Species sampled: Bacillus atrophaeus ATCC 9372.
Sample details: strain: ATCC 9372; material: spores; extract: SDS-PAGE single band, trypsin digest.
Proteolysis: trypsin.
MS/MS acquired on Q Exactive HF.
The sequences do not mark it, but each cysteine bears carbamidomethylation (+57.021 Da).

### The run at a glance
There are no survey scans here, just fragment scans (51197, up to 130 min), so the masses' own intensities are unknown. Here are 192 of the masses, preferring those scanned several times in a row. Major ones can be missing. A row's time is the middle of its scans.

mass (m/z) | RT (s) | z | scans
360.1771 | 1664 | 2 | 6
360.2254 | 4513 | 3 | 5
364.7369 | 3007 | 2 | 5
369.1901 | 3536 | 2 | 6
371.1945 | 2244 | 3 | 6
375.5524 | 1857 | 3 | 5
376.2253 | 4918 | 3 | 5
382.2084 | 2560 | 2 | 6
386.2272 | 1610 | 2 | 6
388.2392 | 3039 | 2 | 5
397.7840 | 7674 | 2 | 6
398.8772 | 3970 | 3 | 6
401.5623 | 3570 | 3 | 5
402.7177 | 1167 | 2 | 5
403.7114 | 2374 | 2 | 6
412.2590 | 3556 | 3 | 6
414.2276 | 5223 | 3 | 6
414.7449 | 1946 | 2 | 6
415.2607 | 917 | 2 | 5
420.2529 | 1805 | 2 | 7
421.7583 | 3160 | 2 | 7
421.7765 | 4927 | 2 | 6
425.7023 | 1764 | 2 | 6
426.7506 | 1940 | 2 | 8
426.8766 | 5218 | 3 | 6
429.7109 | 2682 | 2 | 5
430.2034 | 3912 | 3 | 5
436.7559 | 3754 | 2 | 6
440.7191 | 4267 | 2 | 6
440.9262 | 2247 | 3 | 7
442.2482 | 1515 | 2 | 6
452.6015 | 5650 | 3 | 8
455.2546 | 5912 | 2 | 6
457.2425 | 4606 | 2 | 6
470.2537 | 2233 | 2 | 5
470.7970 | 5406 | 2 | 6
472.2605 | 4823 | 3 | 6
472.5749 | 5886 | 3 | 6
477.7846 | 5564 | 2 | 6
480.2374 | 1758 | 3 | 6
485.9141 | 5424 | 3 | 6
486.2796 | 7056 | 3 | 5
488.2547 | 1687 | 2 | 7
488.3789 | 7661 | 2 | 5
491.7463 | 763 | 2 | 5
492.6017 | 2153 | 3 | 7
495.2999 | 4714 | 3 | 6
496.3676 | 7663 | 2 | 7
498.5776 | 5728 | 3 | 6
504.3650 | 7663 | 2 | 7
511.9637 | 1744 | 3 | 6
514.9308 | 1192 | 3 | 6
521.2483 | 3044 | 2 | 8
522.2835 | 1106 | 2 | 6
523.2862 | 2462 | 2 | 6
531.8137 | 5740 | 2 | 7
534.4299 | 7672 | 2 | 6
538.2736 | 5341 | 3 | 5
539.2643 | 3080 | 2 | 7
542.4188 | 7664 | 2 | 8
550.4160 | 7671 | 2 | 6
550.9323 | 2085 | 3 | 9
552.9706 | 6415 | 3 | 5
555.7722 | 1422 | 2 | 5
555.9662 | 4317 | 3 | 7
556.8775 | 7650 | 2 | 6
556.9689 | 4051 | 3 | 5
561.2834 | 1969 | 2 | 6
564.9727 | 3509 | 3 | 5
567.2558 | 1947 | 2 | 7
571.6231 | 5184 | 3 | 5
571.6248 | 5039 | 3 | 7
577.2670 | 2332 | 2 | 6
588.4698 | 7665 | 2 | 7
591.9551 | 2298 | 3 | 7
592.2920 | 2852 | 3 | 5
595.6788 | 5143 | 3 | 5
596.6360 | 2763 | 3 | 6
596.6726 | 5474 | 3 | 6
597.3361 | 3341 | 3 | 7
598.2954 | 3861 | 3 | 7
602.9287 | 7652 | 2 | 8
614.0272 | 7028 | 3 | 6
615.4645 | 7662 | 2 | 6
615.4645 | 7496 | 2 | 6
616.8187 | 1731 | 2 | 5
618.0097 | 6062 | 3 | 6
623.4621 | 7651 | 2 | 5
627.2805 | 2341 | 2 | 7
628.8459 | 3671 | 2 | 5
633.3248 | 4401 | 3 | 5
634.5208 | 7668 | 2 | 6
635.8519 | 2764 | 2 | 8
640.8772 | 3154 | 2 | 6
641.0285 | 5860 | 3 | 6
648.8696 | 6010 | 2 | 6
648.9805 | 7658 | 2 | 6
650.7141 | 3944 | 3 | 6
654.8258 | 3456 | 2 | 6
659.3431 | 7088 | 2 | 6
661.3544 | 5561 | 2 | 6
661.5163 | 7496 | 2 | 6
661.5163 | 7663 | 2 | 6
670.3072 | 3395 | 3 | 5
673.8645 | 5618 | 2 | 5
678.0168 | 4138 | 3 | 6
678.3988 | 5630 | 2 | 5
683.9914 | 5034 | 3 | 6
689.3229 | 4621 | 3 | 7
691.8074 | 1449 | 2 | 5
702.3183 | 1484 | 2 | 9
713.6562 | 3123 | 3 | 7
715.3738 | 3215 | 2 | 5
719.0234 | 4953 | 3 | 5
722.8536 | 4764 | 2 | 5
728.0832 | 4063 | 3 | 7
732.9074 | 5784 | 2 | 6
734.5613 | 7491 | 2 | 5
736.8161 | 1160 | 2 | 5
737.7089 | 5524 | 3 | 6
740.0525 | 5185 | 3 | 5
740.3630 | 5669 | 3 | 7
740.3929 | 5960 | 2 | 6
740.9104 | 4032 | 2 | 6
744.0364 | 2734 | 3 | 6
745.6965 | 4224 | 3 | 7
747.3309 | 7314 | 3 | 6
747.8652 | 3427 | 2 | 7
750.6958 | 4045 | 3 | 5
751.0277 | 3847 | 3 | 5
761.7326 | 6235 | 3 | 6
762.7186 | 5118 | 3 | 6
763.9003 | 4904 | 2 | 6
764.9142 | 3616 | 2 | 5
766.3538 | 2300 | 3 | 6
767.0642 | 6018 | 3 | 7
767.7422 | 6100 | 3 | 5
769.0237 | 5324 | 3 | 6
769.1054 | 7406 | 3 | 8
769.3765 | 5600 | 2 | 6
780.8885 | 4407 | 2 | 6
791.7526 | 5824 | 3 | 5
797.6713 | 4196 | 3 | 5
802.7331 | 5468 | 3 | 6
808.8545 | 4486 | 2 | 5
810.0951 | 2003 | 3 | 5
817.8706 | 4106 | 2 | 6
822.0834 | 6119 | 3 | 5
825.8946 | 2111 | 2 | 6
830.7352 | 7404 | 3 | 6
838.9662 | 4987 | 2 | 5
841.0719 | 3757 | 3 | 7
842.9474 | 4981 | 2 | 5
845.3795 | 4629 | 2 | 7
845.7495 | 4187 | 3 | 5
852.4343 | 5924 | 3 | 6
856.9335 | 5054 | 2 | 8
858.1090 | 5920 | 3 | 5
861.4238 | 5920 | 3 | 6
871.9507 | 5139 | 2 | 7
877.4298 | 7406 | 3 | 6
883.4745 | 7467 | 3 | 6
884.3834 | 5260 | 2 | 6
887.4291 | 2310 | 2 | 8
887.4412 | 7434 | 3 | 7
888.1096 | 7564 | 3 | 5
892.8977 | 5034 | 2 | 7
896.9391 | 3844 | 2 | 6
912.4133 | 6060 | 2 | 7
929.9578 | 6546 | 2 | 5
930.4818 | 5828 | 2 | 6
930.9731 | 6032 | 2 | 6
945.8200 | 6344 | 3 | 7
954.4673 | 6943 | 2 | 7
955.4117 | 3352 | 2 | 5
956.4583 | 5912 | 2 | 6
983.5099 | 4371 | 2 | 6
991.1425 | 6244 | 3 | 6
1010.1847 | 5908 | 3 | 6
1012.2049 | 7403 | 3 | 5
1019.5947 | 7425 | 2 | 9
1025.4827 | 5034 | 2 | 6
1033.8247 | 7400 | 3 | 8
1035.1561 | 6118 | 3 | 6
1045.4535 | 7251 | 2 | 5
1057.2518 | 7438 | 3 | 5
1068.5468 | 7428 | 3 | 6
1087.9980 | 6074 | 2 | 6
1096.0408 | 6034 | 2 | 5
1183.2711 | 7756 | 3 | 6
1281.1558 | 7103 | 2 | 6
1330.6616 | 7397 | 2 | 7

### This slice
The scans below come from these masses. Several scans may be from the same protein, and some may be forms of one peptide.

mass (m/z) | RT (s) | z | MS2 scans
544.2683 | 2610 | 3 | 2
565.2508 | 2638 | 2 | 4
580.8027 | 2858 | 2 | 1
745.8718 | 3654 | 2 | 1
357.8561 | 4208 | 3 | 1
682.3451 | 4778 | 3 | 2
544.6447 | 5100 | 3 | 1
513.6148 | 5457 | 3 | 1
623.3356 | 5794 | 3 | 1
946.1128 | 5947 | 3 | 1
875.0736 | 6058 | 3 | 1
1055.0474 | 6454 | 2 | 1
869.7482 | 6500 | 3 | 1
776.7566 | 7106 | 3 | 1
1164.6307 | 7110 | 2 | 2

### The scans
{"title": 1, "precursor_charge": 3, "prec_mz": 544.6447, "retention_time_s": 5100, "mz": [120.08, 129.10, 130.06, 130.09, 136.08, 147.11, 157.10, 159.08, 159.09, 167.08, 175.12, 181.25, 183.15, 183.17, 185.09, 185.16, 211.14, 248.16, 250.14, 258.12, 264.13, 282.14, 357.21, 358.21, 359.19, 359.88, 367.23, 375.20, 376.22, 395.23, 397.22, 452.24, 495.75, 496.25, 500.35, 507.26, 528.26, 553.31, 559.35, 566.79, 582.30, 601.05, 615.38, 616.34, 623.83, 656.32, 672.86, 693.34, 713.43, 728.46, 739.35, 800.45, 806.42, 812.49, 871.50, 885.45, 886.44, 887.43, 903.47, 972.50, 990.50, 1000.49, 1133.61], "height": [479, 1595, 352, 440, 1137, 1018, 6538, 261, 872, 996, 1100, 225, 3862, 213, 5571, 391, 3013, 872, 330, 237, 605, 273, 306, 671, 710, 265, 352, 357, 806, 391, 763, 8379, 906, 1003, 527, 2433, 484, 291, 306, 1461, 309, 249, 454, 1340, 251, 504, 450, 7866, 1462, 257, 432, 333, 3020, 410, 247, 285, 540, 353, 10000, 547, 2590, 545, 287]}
Likeliest peptide: RRGELYELDIVLR (90%)
Source protein: Galactose-1-phosphate uridylyltransferase (galT, A0ABM5M274)
Ion assignments:
m/z 136.08: imm(Y)
m/z 175.12: y1
m/z 250.14: b4^2+
m/z 500.35: y4
m/z 566.79: b9^2+
m/z 615.38: y5
m/z 672.86: b11^2+
m/z 728.46: y6
m/z 886.44: b7-18
m/z 887.43: b7-17

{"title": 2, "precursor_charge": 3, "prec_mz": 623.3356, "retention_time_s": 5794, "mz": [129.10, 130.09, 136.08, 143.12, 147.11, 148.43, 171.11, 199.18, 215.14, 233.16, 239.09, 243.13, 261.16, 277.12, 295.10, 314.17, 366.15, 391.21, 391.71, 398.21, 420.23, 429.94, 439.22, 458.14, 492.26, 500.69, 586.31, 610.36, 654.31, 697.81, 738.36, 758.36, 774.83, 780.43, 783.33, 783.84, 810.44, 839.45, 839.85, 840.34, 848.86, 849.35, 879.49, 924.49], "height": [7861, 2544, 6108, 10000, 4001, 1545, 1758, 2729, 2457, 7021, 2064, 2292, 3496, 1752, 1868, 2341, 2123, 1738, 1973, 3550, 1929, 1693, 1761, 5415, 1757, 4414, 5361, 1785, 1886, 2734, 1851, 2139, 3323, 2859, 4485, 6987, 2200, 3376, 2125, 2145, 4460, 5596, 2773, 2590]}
Likeliest peptide: LFEALEIQNAELVHNK (90%)
Source protein: Galactose-1-phosphate uridylyltransferase (galT, A0ABM5M274)
Ion assignments:
m/z 129.10: y1-18
m/z 130.09: y1-17
m/z 147.11: y1
m/z 233.16: a2
m/z 261.16: b2
m/z 398.21: y3
m/z 610.36: y5
m/z 810.44: y7
m/z 924.49: y8

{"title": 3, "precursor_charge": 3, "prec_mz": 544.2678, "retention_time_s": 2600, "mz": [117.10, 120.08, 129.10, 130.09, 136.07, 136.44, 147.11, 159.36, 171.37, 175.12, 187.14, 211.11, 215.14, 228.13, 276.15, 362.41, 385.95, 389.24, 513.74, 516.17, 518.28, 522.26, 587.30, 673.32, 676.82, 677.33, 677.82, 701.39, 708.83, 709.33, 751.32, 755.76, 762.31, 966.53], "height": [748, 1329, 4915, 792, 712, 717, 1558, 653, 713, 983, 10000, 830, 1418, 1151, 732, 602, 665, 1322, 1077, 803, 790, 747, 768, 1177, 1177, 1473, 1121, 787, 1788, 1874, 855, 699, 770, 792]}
Likeliest peptide: TIAGTFTM[+15.9949]HHELEK (90%)
Source protein: 8-amino-7-ketopelargonate synthase (BATR1942_06300, A0ABM5LWI7)
Ion assignments:
m/z 120.08: imm(F)
m/z 129.10: y1-18
m/z 130.09: y1-17
m/z 147.11: y1
m/z 187.14: a2
m/z 215.14: b2
m/z 276.15: y2
m/z 389.24: y3
m/z 518.28: y4
m/z 673.32: y11^2+
m/z 708.83: y12^2+
m/z 709.33: y12^2+ M+1

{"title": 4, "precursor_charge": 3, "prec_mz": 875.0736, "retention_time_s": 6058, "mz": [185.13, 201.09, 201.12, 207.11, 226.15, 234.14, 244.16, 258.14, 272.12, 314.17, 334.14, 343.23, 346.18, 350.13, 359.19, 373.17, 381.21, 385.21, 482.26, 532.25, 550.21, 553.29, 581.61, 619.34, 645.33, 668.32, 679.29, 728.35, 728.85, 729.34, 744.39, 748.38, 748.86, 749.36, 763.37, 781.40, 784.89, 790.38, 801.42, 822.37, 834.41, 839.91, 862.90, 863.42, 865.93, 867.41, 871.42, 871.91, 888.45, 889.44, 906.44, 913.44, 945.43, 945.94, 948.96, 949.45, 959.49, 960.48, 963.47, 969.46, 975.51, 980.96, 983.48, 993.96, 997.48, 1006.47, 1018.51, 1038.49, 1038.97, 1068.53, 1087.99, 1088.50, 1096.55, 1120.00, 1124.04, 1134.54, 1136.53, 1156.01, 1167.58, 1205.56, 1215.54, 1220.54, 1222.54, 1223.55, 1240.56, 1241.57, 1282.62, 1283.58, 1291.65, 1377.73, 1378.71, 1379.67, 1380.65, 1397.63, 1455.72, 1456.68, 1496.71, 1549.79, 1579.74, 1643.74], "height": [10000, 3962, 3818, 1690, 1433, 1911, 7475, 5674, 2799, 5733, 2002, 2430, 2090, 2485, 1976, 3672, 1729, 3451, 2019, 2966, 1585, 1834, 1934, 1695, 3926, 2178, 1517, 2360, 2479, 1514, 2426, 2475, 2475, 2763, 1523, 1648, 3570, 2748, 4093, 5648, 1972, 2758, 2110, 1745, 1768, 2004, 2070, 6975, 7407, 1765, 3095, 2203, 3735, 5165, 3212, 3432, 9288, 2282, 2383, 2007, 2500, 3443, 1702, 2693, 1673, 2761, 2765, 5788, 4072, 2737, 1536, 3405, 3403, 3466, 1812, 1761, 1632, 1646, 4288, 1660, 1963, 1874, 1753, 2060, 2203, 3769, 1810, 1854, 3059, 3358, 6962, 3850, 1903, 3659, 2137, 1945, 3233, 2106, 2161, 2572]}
Likeliest peptide: LAEAYDAFVM[+15.9949]VDDAHASGVLGENGR (99%)
Source protein: 8-amino-7-ketopelargonate synthase (BATR1942_06300, A0ABM5LWI7)
Ion assignments:
m/z 185.13: b2
m/z 272.12: internal AEA
m/z 314.17: b3
m/z 346.18: y3
m/z 350.13: internal AYD
m/z 385.21: b4
m/z 532.25: y5
m/z 645.33: y6
m/z 744.39: y7
m/z 748.86: y15^2+
m/z 749.36: y15^2+ M+1
m/z 790.38: y16-64^2+
m/z 801.42: y8
m/z 822.37: y16^2+
m/z 839.91: y17-64^2+
m/z 862.90: y17-18^2+
m/z 871.42: y9-17
m/z 871.91: y17^2+
m/z 888.45: y9
m/z 913.44: y18-64^2+
m/z 945.43: y18^2+
m/z 945.94: y18^2+ M+1
m/z 948.96: y19-64^2+
m/z 959.49: y10
m/z 980.96: y19^2+
m/z 1006.47: y20-64^2+
m/z 1038.49: y20^2+
m/z 1096.55: y11
m/z 1120.00: y21^2+
m/z 1167.58: y12
m/z 1282.62: y13
m/z 1397.63: y14
m/z 1496.71: y15
m/z 1579.74: y16-64
m/z 1643.74: y16
Probable second peptide in the scan: TVGLSSTQNIEFLDPK, charge 2, m/z 874.96; its peaks: b2 201.12, y2 244.16, b3 258.14, y3 359.19, y5 619.34, y6 748.38, y8 975.51, y11 1291.65

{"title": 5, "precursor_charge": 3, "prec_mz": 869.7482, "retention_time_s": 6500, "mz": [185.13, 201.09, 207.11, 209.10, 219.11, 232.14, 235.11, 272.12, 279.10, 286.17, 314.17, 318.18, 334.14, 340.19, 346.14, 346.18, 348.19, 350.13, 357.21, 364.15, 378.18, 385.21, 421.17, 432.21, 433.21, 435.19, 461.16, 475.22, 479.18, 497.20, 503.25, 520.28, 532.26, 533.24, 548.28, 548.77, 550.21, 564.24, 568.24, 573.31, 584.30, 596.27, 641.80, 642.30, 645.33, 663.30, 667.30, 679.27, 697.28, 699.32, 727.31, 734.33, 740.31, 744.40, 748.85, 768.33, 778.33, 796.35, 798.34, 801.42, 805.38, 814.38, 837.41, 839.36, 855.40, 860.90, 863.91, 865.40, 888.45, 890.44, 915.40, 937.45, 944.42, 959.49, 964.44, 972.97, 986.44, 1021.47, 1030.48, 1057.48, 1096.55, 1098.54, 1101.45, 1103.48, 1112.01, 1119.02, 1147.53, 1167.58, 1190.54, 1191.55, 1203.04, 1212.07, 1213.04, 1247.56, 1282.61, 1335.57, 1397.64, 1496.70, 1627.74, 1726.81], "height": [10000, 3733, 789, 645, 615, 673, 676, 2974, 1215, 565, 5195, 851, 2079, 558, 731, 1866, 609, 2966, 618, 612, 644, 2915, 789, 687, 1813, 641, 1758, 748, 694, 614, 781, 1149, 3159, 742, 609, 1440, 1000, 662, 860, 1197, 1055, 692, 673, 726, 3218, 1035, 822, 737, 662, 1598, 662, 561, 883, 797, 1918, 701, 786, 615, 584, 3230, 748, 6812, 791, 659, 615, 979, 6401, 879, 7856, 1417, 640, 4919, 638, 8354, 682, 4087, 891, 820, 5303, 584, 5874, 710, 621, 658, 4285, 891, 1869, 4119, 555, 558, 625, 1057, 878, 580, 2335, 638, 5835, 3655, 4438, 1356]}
Against scan 4, this peptide measures about 15.98 Da lighter. Recurring here: that scan's y9, y10, y11, y12, y13, y14, y15 and y15^2+. Shifted by that mass, divided by the ion's charge: that scan's y16 to 1627.74, y16^2+ to 814.38, y17^2+ to 863.91, y18^2+ to 937.45, y19^2+ to 972.97.
Likeliest peptide: LAEAYDAFVMVDDAHASGVLGENGR (90%)
Source protein: 8-amino-7-ketopelargonate synthase (BATR1942_06300, A0ABM5LWI7)
Ion assignments:
m/z 185.13: b2
m/z 201.09: internal AE
m/z 207.11: internal AY-28
m/z 209.10: internal AH
m/z 219.11: internal AF
m/z 232.14: y2
m/z 235.11: internal AY
m/z 272.12: internal AEA
m/z 279.10: internal YD
m/z 286.17: a3
m/z 314.17: b3
m/z 318.18: internal AFV
m/z 334.14: internal DAF
m/z 346.14: internal MVD
m/z 346.18: y3
m/z 350.13: internal AYD
m/z 357.21: a4
m/z 364.15: internal EAY
m/z 385.21: b4
m/z 421.17: internal AYDA
m/z 433.21: internal DAFV
m/z 435.19: internal AEAY
m/z 475.22: y4
m/z 479.18: internal EAYD
m/z 497.20: internal YDAF
m/z 520.28: a5
m/z 548.28: b5
m/z 548.77: y11^2+
m/z 584.30: y12^2+
m/z 641.80: y13^2+
m/z 642.30: y13^2+ M+1
m/z 645.33: y6
m/z 663.30: b6
m/z 699.32: y14^2+
m/z 734.33: b7
m/z 744.40: y7
m/z 748.85: y15^2+
m/z 801.42: y8
m/z 814.38: y16^2+
m/z 855.40: y17-17^2+
m/z 863.91: y17^2+
m/z 888.45: y9
m/z 937.45: y18^2+
m/z 959.49: y10
m/z 972.97: y19^2+
m/z 1021.47: y20-18^2+
m/z 1030.48: y20^2+
m/z 1096.55: y11
m/z 1103.48: y21-17^2+
m/z 1112.01: y21^2+
m/z 1147.53: y22^2+
m/z 1167.58: y12
m/z 1203.04: y23-18^2+
m/z 1247.56: y24^2+
m/z 1282.61: y13
m/z 1397.64: y14
m/z 1496.70: y15
m/z 1627.74: y16
m/z 1726.81: y17

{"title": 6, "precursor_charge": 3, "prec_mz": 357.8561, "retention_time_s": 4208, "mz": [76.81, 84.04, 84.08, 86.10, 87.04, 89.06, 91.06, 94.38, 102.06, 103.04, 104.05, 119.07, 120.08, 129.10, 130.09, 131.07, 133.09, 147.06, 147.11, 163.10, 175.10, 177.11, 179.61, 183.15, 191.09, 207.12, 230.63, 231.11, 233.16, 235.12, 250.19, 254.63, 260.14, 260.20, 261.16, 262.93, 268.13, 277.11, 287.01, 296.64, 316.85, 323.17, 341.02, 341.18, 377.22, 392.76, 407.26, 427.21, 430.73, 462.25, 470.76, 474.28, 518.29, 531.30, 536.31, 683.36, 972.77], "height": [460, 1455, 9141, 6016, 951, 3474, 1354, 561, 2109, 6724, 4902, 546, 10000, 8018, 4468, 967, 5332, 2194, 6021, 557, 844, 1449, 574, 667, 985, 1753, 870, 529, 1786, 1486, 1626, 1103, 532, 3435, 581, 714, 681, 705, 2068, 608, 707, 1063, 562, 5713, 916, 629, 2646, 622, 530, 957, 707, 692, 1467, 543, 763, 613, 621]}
Likeliest peptide: MKEFEFLK (99%)
Source protein: 8-amino-7-ketopelargonate synthase (BATR1942_06300, A0ABM5LWI7)
Ion assignments:
m/z 84.04: imm(E-18)
m/z 84.08: imm(K-17)
m/z 86.10: imm(L/I)
m/z 102.06: imm(E)
m/z 104.05: imm(M)
m/z 120.08: imm(F)
m/z 129.10: y1-18
m/z 130.09: y1-17
m/z 147.11: y1
m/z 260.14: b2
m/z 260.20: y2
m/z 407.26: y3
m/z 462.25: y7-17^2+
m/z 470.76: y7^2+
m/z 518.29: y4-18
m/z 536.31: y4

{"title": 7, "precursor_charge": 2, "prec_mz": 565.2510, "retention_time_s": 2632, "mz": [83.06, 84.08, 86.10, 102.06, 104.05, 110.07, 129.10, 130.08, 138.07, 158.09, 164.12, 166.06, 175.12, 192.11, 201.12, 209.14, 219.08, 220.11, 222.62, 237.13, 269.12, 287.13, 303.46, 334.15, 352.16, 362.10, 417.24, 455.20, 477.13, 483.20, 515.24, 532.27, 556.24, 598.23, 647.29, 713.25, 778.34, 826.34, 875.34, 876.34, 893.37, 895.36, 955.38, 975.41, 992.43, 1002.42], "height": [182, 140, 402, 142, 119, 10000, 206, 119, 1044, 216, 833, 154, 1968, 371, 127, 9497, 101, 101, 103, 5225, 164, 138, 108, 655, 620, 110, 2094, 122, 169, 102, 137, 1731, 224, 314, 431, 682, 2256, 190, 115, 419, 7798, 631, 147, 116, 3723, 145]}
Likeliest peptide: HVDMDDLER (99%)
Source protein: 8-amino-7-ketopelargonate synthase (BATR1942_06300, A0ABM5LWI7)
Ion assignments:
m/z 86.10: imm(L/I)
m/z 102.06: imm(E)
m/z 104.05: imm(M)
m/z 110.07: imm(H)
m/z 158.09: y1-17
m/z 175.12: y1
m/z 209.14: a2
m/z 237.13: b2
m/z 287.13: y2-17
m/z 334.15: b3-18
m/z 352.16: b3
m/z 362.10: internal DMD
m/z 417.24: y3
m/z 455.20: a4
m/z 477.13: internal DMDD
m/z 483.20: b4
m/z 515.24: y4-17
m/z 532.27: y4
m/z 556.24: precursor-18^2+
m/z 598.23: b5
m/z 647.29: y5
m/z 713.25: b6
m/z 778.34: y6
m/z 826.34: b7
m/z 876.34: y7-17
m/z 893.37: y7
m/z 955.38: b8
m/z 975.41: y8-17
m/z 992.43: y8

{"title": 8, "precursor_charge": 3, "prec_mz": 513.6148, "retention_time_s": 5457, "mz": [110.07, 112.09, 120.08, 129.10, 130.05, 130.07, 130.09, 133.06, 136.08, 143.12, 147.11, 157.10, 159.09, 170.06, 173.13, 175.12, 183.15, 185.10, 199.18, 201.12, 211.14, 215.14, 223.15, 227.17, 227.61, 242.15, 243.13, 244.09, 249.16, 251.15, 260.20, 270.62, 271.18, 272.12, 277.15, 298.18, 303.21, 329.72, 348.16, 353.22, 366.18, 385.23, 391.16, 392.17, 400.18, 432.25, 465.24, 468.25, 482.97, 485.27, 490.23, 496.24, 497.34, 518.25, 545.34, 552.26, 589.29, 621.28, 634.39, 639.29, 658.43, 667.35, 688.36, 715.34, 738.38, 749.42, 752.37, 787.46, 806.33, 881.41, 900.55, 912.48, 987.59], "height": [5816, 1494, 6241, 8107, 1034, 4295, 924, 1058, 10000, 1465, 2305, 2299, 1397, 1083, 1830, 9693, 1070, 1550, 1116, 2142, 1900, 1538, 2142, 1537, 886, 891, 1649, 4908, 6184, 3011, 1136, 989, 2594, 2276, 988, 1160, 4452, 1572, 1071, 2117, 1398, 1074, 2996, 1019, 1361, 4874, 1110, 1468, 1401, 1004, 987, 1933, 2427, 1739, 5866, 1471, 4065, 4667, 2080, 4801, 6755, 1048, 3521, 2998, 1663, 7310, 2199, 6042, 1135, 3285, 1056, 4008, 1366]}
Likeliest peptide: HLDWSLELLEKR (99%)
Source protein: Galactose-1-phosphate uridylyltransferase (galT, A0ABM5M274)
Ion assignments:
m/z 110.07: imm(H)
m/z 112.09: imm(R-17)
m/z 159.09: imm(W)
m/z 175.12: y1
m/z 223.15: a2
m/z 251.15: b2
m/z 303.21: y2
m/z 329.72: y5^2+
m/z 348.16: b3-18
m/z 366.18: b3
m/z 385.23: y6-18^2+
m/z 432.25: y3
m/z 545.34: y4
m/z 552.26: b4
m/z 621.28: b5-18
m/z 639.29: b5
m/z 658.43: y5
m/z 752.37: b6
m/z 787.46: y6
m/z 881.41: b7
m/z 900.55: y7
m/z 987.59: y8

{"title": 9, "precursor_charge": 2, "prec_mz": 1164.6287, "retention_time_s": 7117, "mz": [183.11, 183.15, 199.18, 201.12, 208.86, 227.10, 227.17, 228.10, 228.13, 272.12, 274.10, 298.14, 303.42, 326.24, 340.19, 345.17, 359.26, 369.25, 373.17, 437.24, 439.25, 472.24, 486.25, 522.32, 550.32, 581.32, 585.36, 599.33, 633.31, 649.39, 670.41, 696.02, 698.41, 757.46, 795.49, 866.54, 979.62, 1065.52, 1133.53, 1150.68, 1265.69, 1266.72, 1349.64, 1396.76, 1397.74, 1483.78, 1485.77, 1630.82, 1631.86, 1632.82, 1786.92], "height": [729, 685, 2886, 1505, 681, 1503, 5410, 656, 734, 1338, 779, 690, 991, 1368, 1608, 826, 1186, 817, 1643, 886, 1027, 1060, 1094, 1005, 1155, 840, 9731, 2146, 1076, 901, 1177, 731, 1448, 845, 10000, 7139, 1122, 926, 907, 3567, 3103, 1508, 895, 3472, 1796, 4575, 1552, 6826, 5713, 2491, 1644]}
Likeliest peptide: LIVTDGVFSMDGNIAPLPEIVK (99%)
Source protein: 8-amino-7-ketopelargonate synthase (BATR1942_06300, A0ABM5LWI7)
Ion assignments:
m/z 183.11: internal VT-18
m/z 199.18: a2
m/z 201.12: internal VT
m/z 227.10: internal PE
m/z 227.17: b2
m/z 228.13: internal NI
m/z 272.12: internal DGV
m/z 274.10: internal TDG
m/z 326.24: b3
m/z 340.19: internal LPE
m/z 359.26: y3
m/z 373.17: internal VTDG
m/z 437.24: internal PLPE
m/z 439.25: internal PEIV
m/z 550.32: internal PLPEI
m/z 581.32: b6-18
m/z 585.36: y5
m/z 599.33: b6
m/z 649.39: internal PLPEIV
m/z 670.41: a7
m/z 698.41: b7
m/z 795.49: y7
m/z 866.54: y8
m/z 979.62: y9
m/z 1150.68: y11
m/z 1265.69: y12
m/z 1349.64: b13
m/z 1396.76: y13
m/z 1483.78: y14
m/z 1630.82: b16
m/z 1786.92: y17

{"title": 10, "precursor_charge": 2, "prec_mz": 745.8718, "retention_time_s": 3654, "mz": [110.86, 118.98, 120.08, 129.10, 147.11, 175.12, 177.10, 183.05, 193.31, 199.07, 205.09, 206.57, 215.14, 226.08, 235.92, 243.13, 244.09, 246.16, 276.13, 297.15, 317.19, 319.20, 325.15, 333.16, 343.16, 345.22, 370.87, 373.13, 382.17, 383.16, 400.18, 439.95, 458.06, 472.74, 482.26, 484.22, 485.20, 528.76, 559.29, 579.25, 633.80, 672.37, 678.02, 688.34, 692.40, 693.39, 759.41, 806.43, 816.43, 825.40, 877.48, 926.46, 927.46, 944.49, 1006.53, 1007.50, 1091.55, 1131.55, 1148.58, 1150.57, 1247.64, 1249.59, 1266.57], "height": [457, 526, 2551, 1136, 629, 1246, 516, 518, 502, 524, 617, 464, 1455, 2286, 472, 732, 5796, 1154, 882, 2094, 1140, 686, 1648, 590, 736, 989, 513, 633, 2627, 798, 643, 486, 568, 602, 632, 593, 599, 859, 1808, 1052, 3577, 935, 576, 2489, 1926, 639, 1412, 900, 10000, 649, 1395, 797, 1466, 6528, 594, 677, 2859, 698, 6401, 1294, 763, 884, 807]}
Likeliest peptide: ENVGFQGSLNQAAR (99%)
Source protein: Galactose-1-phosphate uridylyltransferase (galT, A0ABM5M274)
Ion assignments:
m/z 120.08: imm(F)
m/z 175.12: y1
m/z 177.10: internal GF-28
m/z 205.09: internal GF
m/z 226.08: b2-18
m/z 244.09: b2
m/z 246.16: y2
m/z 276.13: internal FQ
m/z 317.19: y3
m/z 325.15: b3-18
m/z 333.16: internal GFQ
m/z 343.16: b3
m/z 382.17: b4-18
m/z 400.18: b4
m/z 472.74: y9^2+
m/z 559.29: y5
m/z 672.37: y6
m/z 759.41: y7
m/z 816.43: y8
m/z 926.46: y9-18
m/z 927.46: y9-17
m/z 944.49: y9
m/z 1091.55: y10
m/z 1131.55: y11-17
m/z 1148.58: y11
m/z 1247.64: y12
Probable second peptide in the scan: IEDQEANPLYTAK, charge 2, m/z 746.37; its peaks: y1 147.11, b2 243.13, y3 319.20, y4 482.26, y6 692.40, y7 806.43, y8 877.48

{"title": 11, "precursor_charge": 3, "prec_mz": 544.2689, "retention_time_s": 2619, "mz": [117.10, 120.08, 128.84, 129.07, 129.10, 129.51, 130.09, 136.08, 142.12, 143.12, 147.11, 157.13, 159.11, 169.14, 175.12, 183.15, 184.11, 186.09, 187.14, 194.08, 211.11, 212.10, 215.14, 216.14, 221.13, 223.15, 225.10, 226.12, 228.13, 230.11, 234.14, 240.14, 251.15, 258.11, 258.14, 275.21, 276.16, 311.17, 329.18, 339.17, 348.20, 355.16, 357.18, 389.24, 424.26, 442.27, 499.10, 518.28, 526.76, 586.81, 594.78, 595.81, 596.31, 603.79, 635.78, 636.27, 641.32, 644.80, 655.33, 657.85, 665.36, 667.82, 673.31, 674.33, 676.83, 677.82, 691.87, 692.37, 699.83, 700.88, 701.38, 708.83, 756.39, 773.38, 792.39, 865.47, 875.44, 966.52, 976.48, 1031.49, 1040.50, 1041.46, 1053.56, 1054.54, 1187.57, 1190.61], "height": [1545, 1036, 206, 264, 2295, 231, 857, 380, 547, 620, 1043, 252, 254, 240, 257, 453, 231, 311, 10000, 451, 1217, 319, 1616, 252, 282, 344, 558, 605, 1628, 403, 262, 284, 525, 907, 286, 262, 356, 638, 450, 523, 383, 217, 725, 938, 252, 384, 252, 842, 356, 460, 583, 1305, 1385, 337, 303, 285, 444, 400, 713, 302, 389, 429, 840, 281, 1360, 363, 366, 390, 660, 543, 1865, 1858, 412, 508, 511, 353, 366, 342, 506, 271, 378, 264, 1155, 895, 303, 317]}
Same precursor as scan 3 and at about the same time. The peaks in common include that scan's b2, y1, y2, y3, y4, y11^2+ and y12^2+.
Likeliest peptide: TIAGTFTM[+15.9949]HHELEK (99%)
Source protein: 8-amino-7-ketopelargonate synthase (BATR1942_06300, A0ABM5LWI7)
Ion assignments:
m/z 120.08: imm(F)
m/z 129.10: y1-18
m/z 130.09: y1-17
m/z 147.11: y1
m/z 187.14: a2
m/z 212.10: internal AGT-18
m/z 215.14: b2
m/z 230.11: internal AGT
m/z 258.14: y2-18
m/z 276.16: y2
m/z 389.24: y3
m/z 518.28: y4
m/z 641.32: y11-64^2+
m/z 644.80: y10^2+
m/z 655.33: y5
m/z 673.31: y11^2+
m/z 676.83: y12-64^2+
m/z 692.37: b7
m/z 699.83: y12-18^2+
m/z 708.83: y12^2+
m/z 792.39: y6
m/z 976.48: y8-64
m/z 1040.50: y8
m/z 1187.57: y9
Probable second peptide in the scan: VQPLHSTSLFENKK, charge 3, m/z 543.30; its peaks: b2 228.13, y2 275.21, y5 665.36, y7 865.47, y8 966.52, y9 1053.56, y10 1190.61

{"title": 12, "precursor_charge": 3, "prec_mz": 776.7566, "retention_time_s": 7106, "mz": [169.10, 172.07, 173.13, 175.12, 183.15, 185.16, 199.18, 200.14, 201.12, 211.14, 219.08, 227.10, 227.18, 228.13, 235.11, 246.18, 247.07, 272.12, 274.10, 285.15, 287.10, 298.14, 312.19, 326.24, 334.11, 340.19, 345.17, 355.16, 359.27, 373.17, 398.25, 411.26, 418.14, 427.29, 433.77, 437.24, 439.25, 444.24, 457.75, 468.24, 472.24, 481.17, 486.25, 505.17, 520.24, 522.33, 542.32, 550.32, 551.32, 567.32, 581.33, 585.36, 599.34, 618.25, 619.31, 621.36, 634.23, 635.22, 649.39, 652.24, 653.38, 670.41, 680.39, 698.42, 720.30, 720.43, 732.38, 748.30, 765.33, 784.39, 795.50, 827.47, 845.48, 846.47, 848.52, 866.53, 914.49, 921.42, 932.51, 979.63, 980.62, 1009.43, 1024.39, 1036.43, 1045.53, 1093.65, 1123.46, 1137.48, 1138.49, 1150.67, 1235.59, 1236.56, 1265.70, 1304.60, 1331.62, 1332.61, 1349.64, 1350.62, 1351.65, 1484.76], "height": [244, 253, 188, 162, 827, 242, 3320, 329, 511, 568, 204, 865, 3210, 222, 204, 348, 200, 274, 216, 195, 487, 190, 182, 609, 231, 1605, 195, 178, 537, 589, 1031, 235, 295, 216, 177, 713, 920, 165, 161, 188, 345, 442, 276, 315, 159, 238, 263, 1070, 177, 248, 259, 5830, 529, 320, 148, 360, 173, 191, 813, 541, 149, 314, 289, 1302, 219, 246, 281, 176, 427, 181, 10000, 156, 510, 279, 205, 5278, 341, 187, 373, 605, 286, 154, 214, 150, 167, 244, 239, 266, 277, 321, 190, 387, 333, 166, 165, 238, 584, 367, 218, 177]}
Same neutral mass as scan 9, in a different charge state and at about the same time. Recurring here: that scan's b13, y3, y5, y7, y8, y9, y11 and y12.
Likeliest peptide: LIVTDGVFSMDGNIAPLPEIVK (99%)
Source protein: 8-amino-7-ketopelargonate synthase (BATR1942_06300, A0ABM5LWI7)
Ion assignments:
m/z 169.10: internal AP
m/z 172.07: internal GN
m/z 173.13: internal VT-28
m/z 183.15: internal PL-28
m/z 199.18: a2
m/z 200.14: internal NI-28
m/z 201.12: internal VT
m/z 211.14: internal PL
m/z 219.08: internal SM
m/z 227.10: internal PE
m/z 227.18: b2
m/z 228.13: internal NI
m/z 235.11: internal FS
m/z 246.18: y2
m/z 247.07: internal MD
m/z 272.12: internal DGV
m/z 274.10: internal TDG
m/z 285.15: internal GNI
m/z 287.10: internal DGN
m/z 326.24: b3
m/z 334.11: internal SMD
m/z 340.19: internal LPE
m/z 359.27: y3
m/z 373.17: internal VTDG
m/z 398.25: y7^2+
m/z 418.14: internal MDGN
m/z 427.29: b4
m/z 433.77: y8^2+
m/z 437.24: internal PLPE
m/z 439.25: internal PEIV
m/z 481.17: internal FSMD
m/z 542.32: b5
m/z 550.32: internal PLPEI
m/z 581.33: b6-18
m/z 585.36: y5
m/z 599.34: b6
m/z 649.39: internal PLPEIV
m/z 680.39: b7-18
m/z 698.42: b7
m/z 795.50: y7
m/z 827.47: b8-18
m/z 845.48: b8
m/z 848.52: y8-18
m/z 866.53: y8
m/z 914.49: b9-18
m/z 932.51: b9
m/z 979.63: y9
m/z 1045.53: b10-18
m/z 1093.65: y10
m/z 1150.67: y11
m/z 1235.59: b12
m/z 1265.70: y12
m/z 1331.62: b13-18
m/z 1332.61: b13-17
m/z 1349.64: b13

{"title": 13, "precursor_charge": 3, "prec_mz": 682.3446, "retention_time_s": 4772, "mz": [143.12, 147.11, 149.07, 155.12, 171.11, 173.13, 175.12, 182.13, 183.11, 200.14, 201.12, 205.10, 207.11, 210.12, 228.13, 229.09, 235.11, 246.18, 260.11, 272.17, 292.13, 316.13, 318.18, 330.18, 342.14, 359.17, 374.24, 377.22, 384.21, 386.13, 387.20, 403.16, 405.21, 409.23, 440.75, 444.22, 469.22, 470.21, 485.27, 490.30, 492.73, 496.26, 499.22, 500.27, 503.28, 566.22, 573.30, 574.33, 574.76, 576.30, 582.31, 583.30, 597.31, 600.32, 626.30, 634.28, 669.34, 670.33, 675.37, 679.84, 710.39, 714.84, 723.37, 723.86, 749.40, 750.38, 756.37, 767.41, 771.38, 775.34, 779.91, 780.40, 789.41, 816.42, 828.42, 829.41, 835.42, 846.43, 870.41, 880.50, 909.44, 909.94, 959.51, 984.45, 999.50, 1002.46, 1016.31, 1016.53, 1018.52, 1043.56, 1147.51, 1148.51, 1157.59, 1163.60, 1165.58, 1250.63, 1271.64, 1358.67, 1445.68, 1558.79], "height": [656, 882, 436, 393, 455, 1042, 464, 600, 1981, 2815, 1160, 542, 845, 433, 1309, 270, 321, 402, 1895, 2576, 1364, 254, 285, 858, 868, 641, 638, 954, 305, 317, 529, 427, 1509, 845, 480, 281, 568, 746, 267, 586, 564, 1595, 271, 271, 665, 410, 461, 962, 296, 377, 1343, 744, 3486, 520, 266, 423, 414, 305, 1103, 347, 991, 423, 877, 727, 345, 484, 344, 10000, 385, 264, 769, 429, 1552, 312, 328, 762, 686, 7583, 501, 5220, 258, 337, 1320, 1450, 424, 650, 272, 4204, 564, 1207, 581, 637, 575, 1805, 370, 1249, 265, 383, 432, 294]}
Likeliest peptide: QVMQLSSNNYLGLTSHPR (99%)
Source protein: 8-amino-7-ketopelargonate synthase (BATR1942_06300, A0ABM5LWI7)
Ion assignments:
m/z 143.12: internal LG-28
m/z 171.11: internal LG
m/z 173.13: internal LS-28
m/z 175.12: y1
m/z 183.11: internal LS-18
m/z 200.14: a2
m/z 201.12: internal LS
m/z 210.12: b2-18
m/z 228.13: b2
m/z 229.09: internal NN
m/z 260.11: internal MQ
m/z 272.17: y2
m/z 316.13: internal SNN
m/z 342.14: b3-17
m/z 359.17: b3
m/z 384.21: y7^2+
m/z 403.16: internal SSNN
m/z 409.23: y3
m/z 440.75: y8^2+
m/z 469.22: b4-18
m/z 470.21: b4-17
m/z 496.26: y4
m/z 582.31: b5-18
m/z 583.30: b5-17
m/z 597.31: y5
m/z 600.32: b5
m/z 669.34: b6-18
m/z 670.33: b6-17
m/z 679.84: y12^2+
m/z 710.39: y6
m/z 714.84: y13-17^2+
m/z 723.37: y13^2+
m/z 749.40: y7-18
m/z 750.38: y7-17
m/z 756.37: b7-18
m/z 767.41: y7
m/z 771.38: y14-17^2+
m/z 779.91: y14^2+
m/z 835.42: y15-17^2+
m/z 870.41: b8-18
m/z 880.50: y8
m/z 909.44: y16^2+
m/z 909.94: y16^2+ M+1
m/z 984.45: b9-18
m/z 1002.46: b9
m/z 1043.56: y9
m/z 1147.51: b10-18
m/z 1148.51: b10-17
m/z 1157.59: y10
m/z 1271.64: y11
m/z 1358.67: y12
m/z 1558.79: y14

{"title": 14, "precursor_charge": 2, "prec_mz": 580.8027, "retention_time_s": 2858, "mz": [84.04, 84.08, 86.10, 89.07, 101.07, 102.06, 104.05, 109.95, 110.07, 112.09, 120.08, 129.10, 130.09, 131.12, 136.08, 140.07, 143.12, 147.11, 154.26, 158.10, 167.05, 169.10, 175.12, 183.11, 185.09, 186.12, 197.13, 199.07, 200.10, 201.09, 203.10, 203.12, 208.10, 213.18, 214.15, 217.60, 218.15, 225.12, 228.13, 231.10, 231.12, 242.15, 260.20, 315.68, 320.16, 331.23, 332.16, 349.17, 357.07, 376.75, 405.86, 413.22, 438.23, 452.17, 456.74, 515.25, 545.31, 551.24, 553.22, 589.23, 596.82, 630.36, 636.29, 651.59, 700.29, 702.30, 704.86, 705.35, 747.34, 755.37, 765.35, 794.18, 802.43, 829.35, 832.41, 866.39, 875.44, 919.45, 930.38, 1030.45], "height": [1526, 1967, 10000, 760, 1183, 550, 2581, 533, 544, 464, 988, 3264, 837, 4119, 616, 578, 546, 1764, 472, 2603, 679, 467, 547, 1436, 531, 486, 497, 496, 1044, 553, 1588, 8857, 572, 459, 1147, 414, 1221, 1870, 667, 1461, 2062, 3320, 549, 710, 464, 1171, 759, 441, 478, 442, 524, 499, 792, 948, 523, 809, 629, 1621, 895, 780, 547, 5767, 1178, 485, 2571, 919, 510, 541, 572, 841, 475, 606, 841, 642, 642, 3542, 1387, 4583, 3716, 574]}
Likeliest peptide: LQSSDPAMIAK (99%)
Source protein: Galactose-1-phosphate uridylyltransferase (galT, A0ABM5M274)
Ion assignments:
m/z 84.04: imm(Q-17)
m/z 84.08: imm(K-17)
m/z 86.10: imm(L/I)
m/z 101.07: imm(Q)
m/z 104.05: imm(M)
m/z 129.10: y1-18
m/z 130.09: y1-17
m/z 147.11: y1
m/z 214.15: a2
m/z 218.15: y2
m/z 225.12: b2-17
m/z 242.15: b2
m/z 315.68: y6^2+
m/z 331.23: y3
m/z 413.22: internal PAMI
m/z 515.25: y10-18^2+
m/z 630.36: y6
m/z 919.45: y9
Probable second peptide in the scan: MVTEFGM[+15.9949]SDK, charge 2, m/z 580.75; its peaks: b3 332.16, y3 349.17, y5 553.22, y6 700.29

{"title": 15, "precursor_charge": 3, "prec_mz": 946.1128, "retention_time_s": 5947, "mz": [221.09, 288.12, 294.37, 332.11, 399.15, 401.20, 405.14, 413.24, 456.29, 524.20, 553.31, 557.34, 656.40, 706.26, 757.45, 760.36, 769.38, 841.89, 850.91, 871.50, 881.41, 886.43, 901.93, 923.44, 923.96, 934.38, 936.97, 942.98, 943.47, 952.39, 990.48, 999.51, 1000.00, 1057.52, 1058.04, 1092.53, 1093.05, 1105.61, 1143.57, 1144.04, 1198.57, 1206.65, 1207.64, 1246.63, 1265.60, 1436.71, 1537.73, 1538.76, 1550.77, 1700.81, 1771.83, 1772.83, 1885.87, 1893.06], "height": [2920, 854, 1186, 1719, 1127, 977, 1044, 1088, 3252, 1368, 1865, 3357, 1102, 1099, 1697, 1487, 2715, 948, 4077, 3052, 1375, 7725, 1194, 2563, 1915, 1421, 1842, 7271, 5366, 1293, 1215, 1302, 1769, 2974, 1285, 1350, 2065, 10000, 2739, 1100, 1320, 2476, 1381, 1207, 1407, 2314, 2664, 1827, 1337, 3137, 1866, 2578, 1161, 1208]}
Likeliest peptide: GYSDETADIIAYTDDTPHNTVTPIAR (99%)
Source protein: Galactose-1-phosphate uridylyltransferase (galT, A0ABM5M274)
Ion assignments:
m/z 221.09: b2
m/z 332.11: internal SDE
m/z 401.20: internal TADI
m/z 405.14: b4-18
m/z 413.24: internal ADII
m/z 456.29: y4
m/z 553.31: y10^2+
m/z 557.34: y5
m/z 656.40: y6
m/z 706.26: b7-18
m/z 757.45: y7
m/z 769.38: y14^2+
m/z 841.89: y15-18^2+
m/z 850.91: y15^2+
m/z 871.50: y8
m/z 886.43: y16^2+
m/z 934.38: b9-18
m/z 942.98: y17^2+
m/z 952.39: b9
m/z 999.51: y18^2+
m/z 1092.53: y20^2+
m/z 1105.61: y10
m/z 1198.57: y22-18^2+
m/z 1206.65: y11
m/z 1436.71: y13
m/z 1537.73: y14
m/z 1700.81: y15
m/z 1771.83: y16
m/z 1772.83: y16 M+1

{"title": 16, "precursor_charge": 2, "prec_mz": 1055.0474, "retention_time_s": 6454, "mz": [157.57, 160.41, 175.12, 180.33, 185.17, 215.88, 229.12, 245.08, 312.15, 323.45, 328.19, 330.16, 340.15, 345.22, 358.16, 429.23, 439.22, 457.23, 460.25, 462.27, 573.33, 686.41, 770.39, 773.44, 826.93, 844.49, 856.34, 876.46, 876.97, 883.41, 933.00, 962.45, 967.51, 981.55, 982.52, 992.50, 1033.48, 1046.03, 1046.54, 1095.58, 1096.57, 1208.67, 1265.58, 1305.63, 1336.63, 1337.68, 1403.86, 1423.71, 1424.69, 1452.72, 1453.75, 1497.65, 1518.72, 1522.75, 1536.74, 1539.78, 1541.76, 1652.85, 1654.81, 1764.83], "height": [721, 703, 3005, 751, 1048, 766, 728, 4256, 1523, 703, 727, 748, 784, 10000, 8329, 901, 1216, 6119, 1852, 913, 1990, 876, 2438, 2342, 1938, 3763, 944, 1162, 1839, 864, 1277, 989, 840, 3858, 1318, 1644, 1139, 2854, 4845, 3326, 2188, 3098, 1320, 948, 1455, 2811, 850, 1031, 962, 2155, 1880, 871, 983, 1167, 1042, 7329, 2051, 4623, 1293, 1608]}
Likeliest peptide: EDIVISDELNHASIIDGIR (99%)
Source protein: 8-amino-7-ketopelargonate synthase (BATR1942_06300, A0ABM5LWI7)
Ion assignments:
m/z 175.12: y1
m/z 229.12: internal DI
m/z 245.08: b2
m/z 328.19: y3-17
m/z 330.16: a3
m/z 340.15: b3-18
m/z 345.22: y3
m/z 358.16: b3
m/z 429.23: a4
m/z 439.22: b4-18
m/z 457.23: b4
m/z 460.25: y4
m/z 573.33: y5
m/z 686.41: y6
m/z 770.39: y14^2+
m/z 773.44: y7
m/z 826.93: y15^2+
m/z 844.49: y8
m/z 876.46: y16^2+
m/z 876.97: y16^2+ M+1
m/z 883.41: b8-18
m/z 933.00: y17^2+
m/z 981.55: y9
m/z 1046.03: precursor-18^2+
m/z 1046.54: precursor-17^2+
m/z 1095.58: y10
m/z 1208.67: y11
m/z 1265.58: b11
m/z 1336.63: b12
m/z 1452.72: y13
m/z 1518.72: b14-18
m/z 1522.75: y14-17
m/z 1536.74: b14
m/z 1539.78: y14
m/z 1652.85: y15
m/z 1764.83: b16

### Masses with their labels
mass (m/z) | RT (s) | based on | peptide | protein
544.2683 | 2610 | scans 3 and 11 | TIAGTFTM[+15.9949]HHELEK | 8-amino-7-ketopelargonate synthase (A0ABM5LWI7)
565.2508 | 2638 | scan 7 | HVDMDDLER | 8-amino-7-ketopelargonate synthase (A0ABM5LWI7)
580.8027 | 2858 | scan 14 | LQSSDPAMIAK | galT
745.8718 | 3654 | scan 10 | ENVGFQGSLNQAAR | galT
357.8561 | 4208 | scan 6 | MKEFEFLK | 8-amino-7-ketopelargonate synthase (A0ABM5LWI7)
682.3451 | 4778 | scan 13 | QVMQLSSNNYLGLTSHPR | 8-amino-7-ketopelargonate synthase (A0ABM5LWI7)
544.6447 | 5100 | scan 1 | RRGELYELDIVLR | galT
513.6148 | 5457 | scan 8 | HLDWSLELLEKR | galT
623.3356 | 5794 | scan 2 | LFEALEIQNAELVHNK | galT
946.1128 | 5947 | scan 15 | GYSDETADIIAYTDDTPHNTVTPIAR | galT
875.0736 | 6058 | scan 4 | LAEAYDAFVM[+15.9949]VDDAHASGVLGENGR | 8-amino-7-ketopelargonate synthase (A0ABM5LWI7)
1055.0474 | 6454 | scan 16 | EDIVISDELNHASIIDGIR | 8-amino-7-ketopelargonate synthase (A0ABM5LWI7)
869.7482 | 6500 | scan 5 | LAEAYDAFVMVDDAHASGVLGENGR | 8-amino-7-ketopelargonate synthase (A0ABM5LWI7)
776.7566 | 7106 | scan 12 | LIVTDGVFSMDGNIAPLPEIVK | 8-amino-7-ketopelargonate synthase (A0ABM5LWI7)
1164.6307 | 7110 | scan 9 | LIVTDGVFSMDGNIAPLPEIVK | 8-amino-7-ketopelargonate synthase (A0ABM5LWI7)

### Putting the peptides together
- Scans 1, 2, 8, 10, 14 and 15: 6 peptides of Galactose-1-phosphate uridylyltransferase (galT, A0ABM5M274). These scans cover residues 32-47, 184-197, 317-327, 338-376 and 447-458 of its 514 residues.
- Scans 3, 4, 5, 6, 7, 9, 11, 12, 13 and 16: 7 peptides of 8-amino-7-ketopelargonate synthase (BATR1942_06300, A0ABM5LWI7). These scans cover residues 1-8, 40-57, 78-91, 123-141, 152-160 and 172-218 of its 391 residues.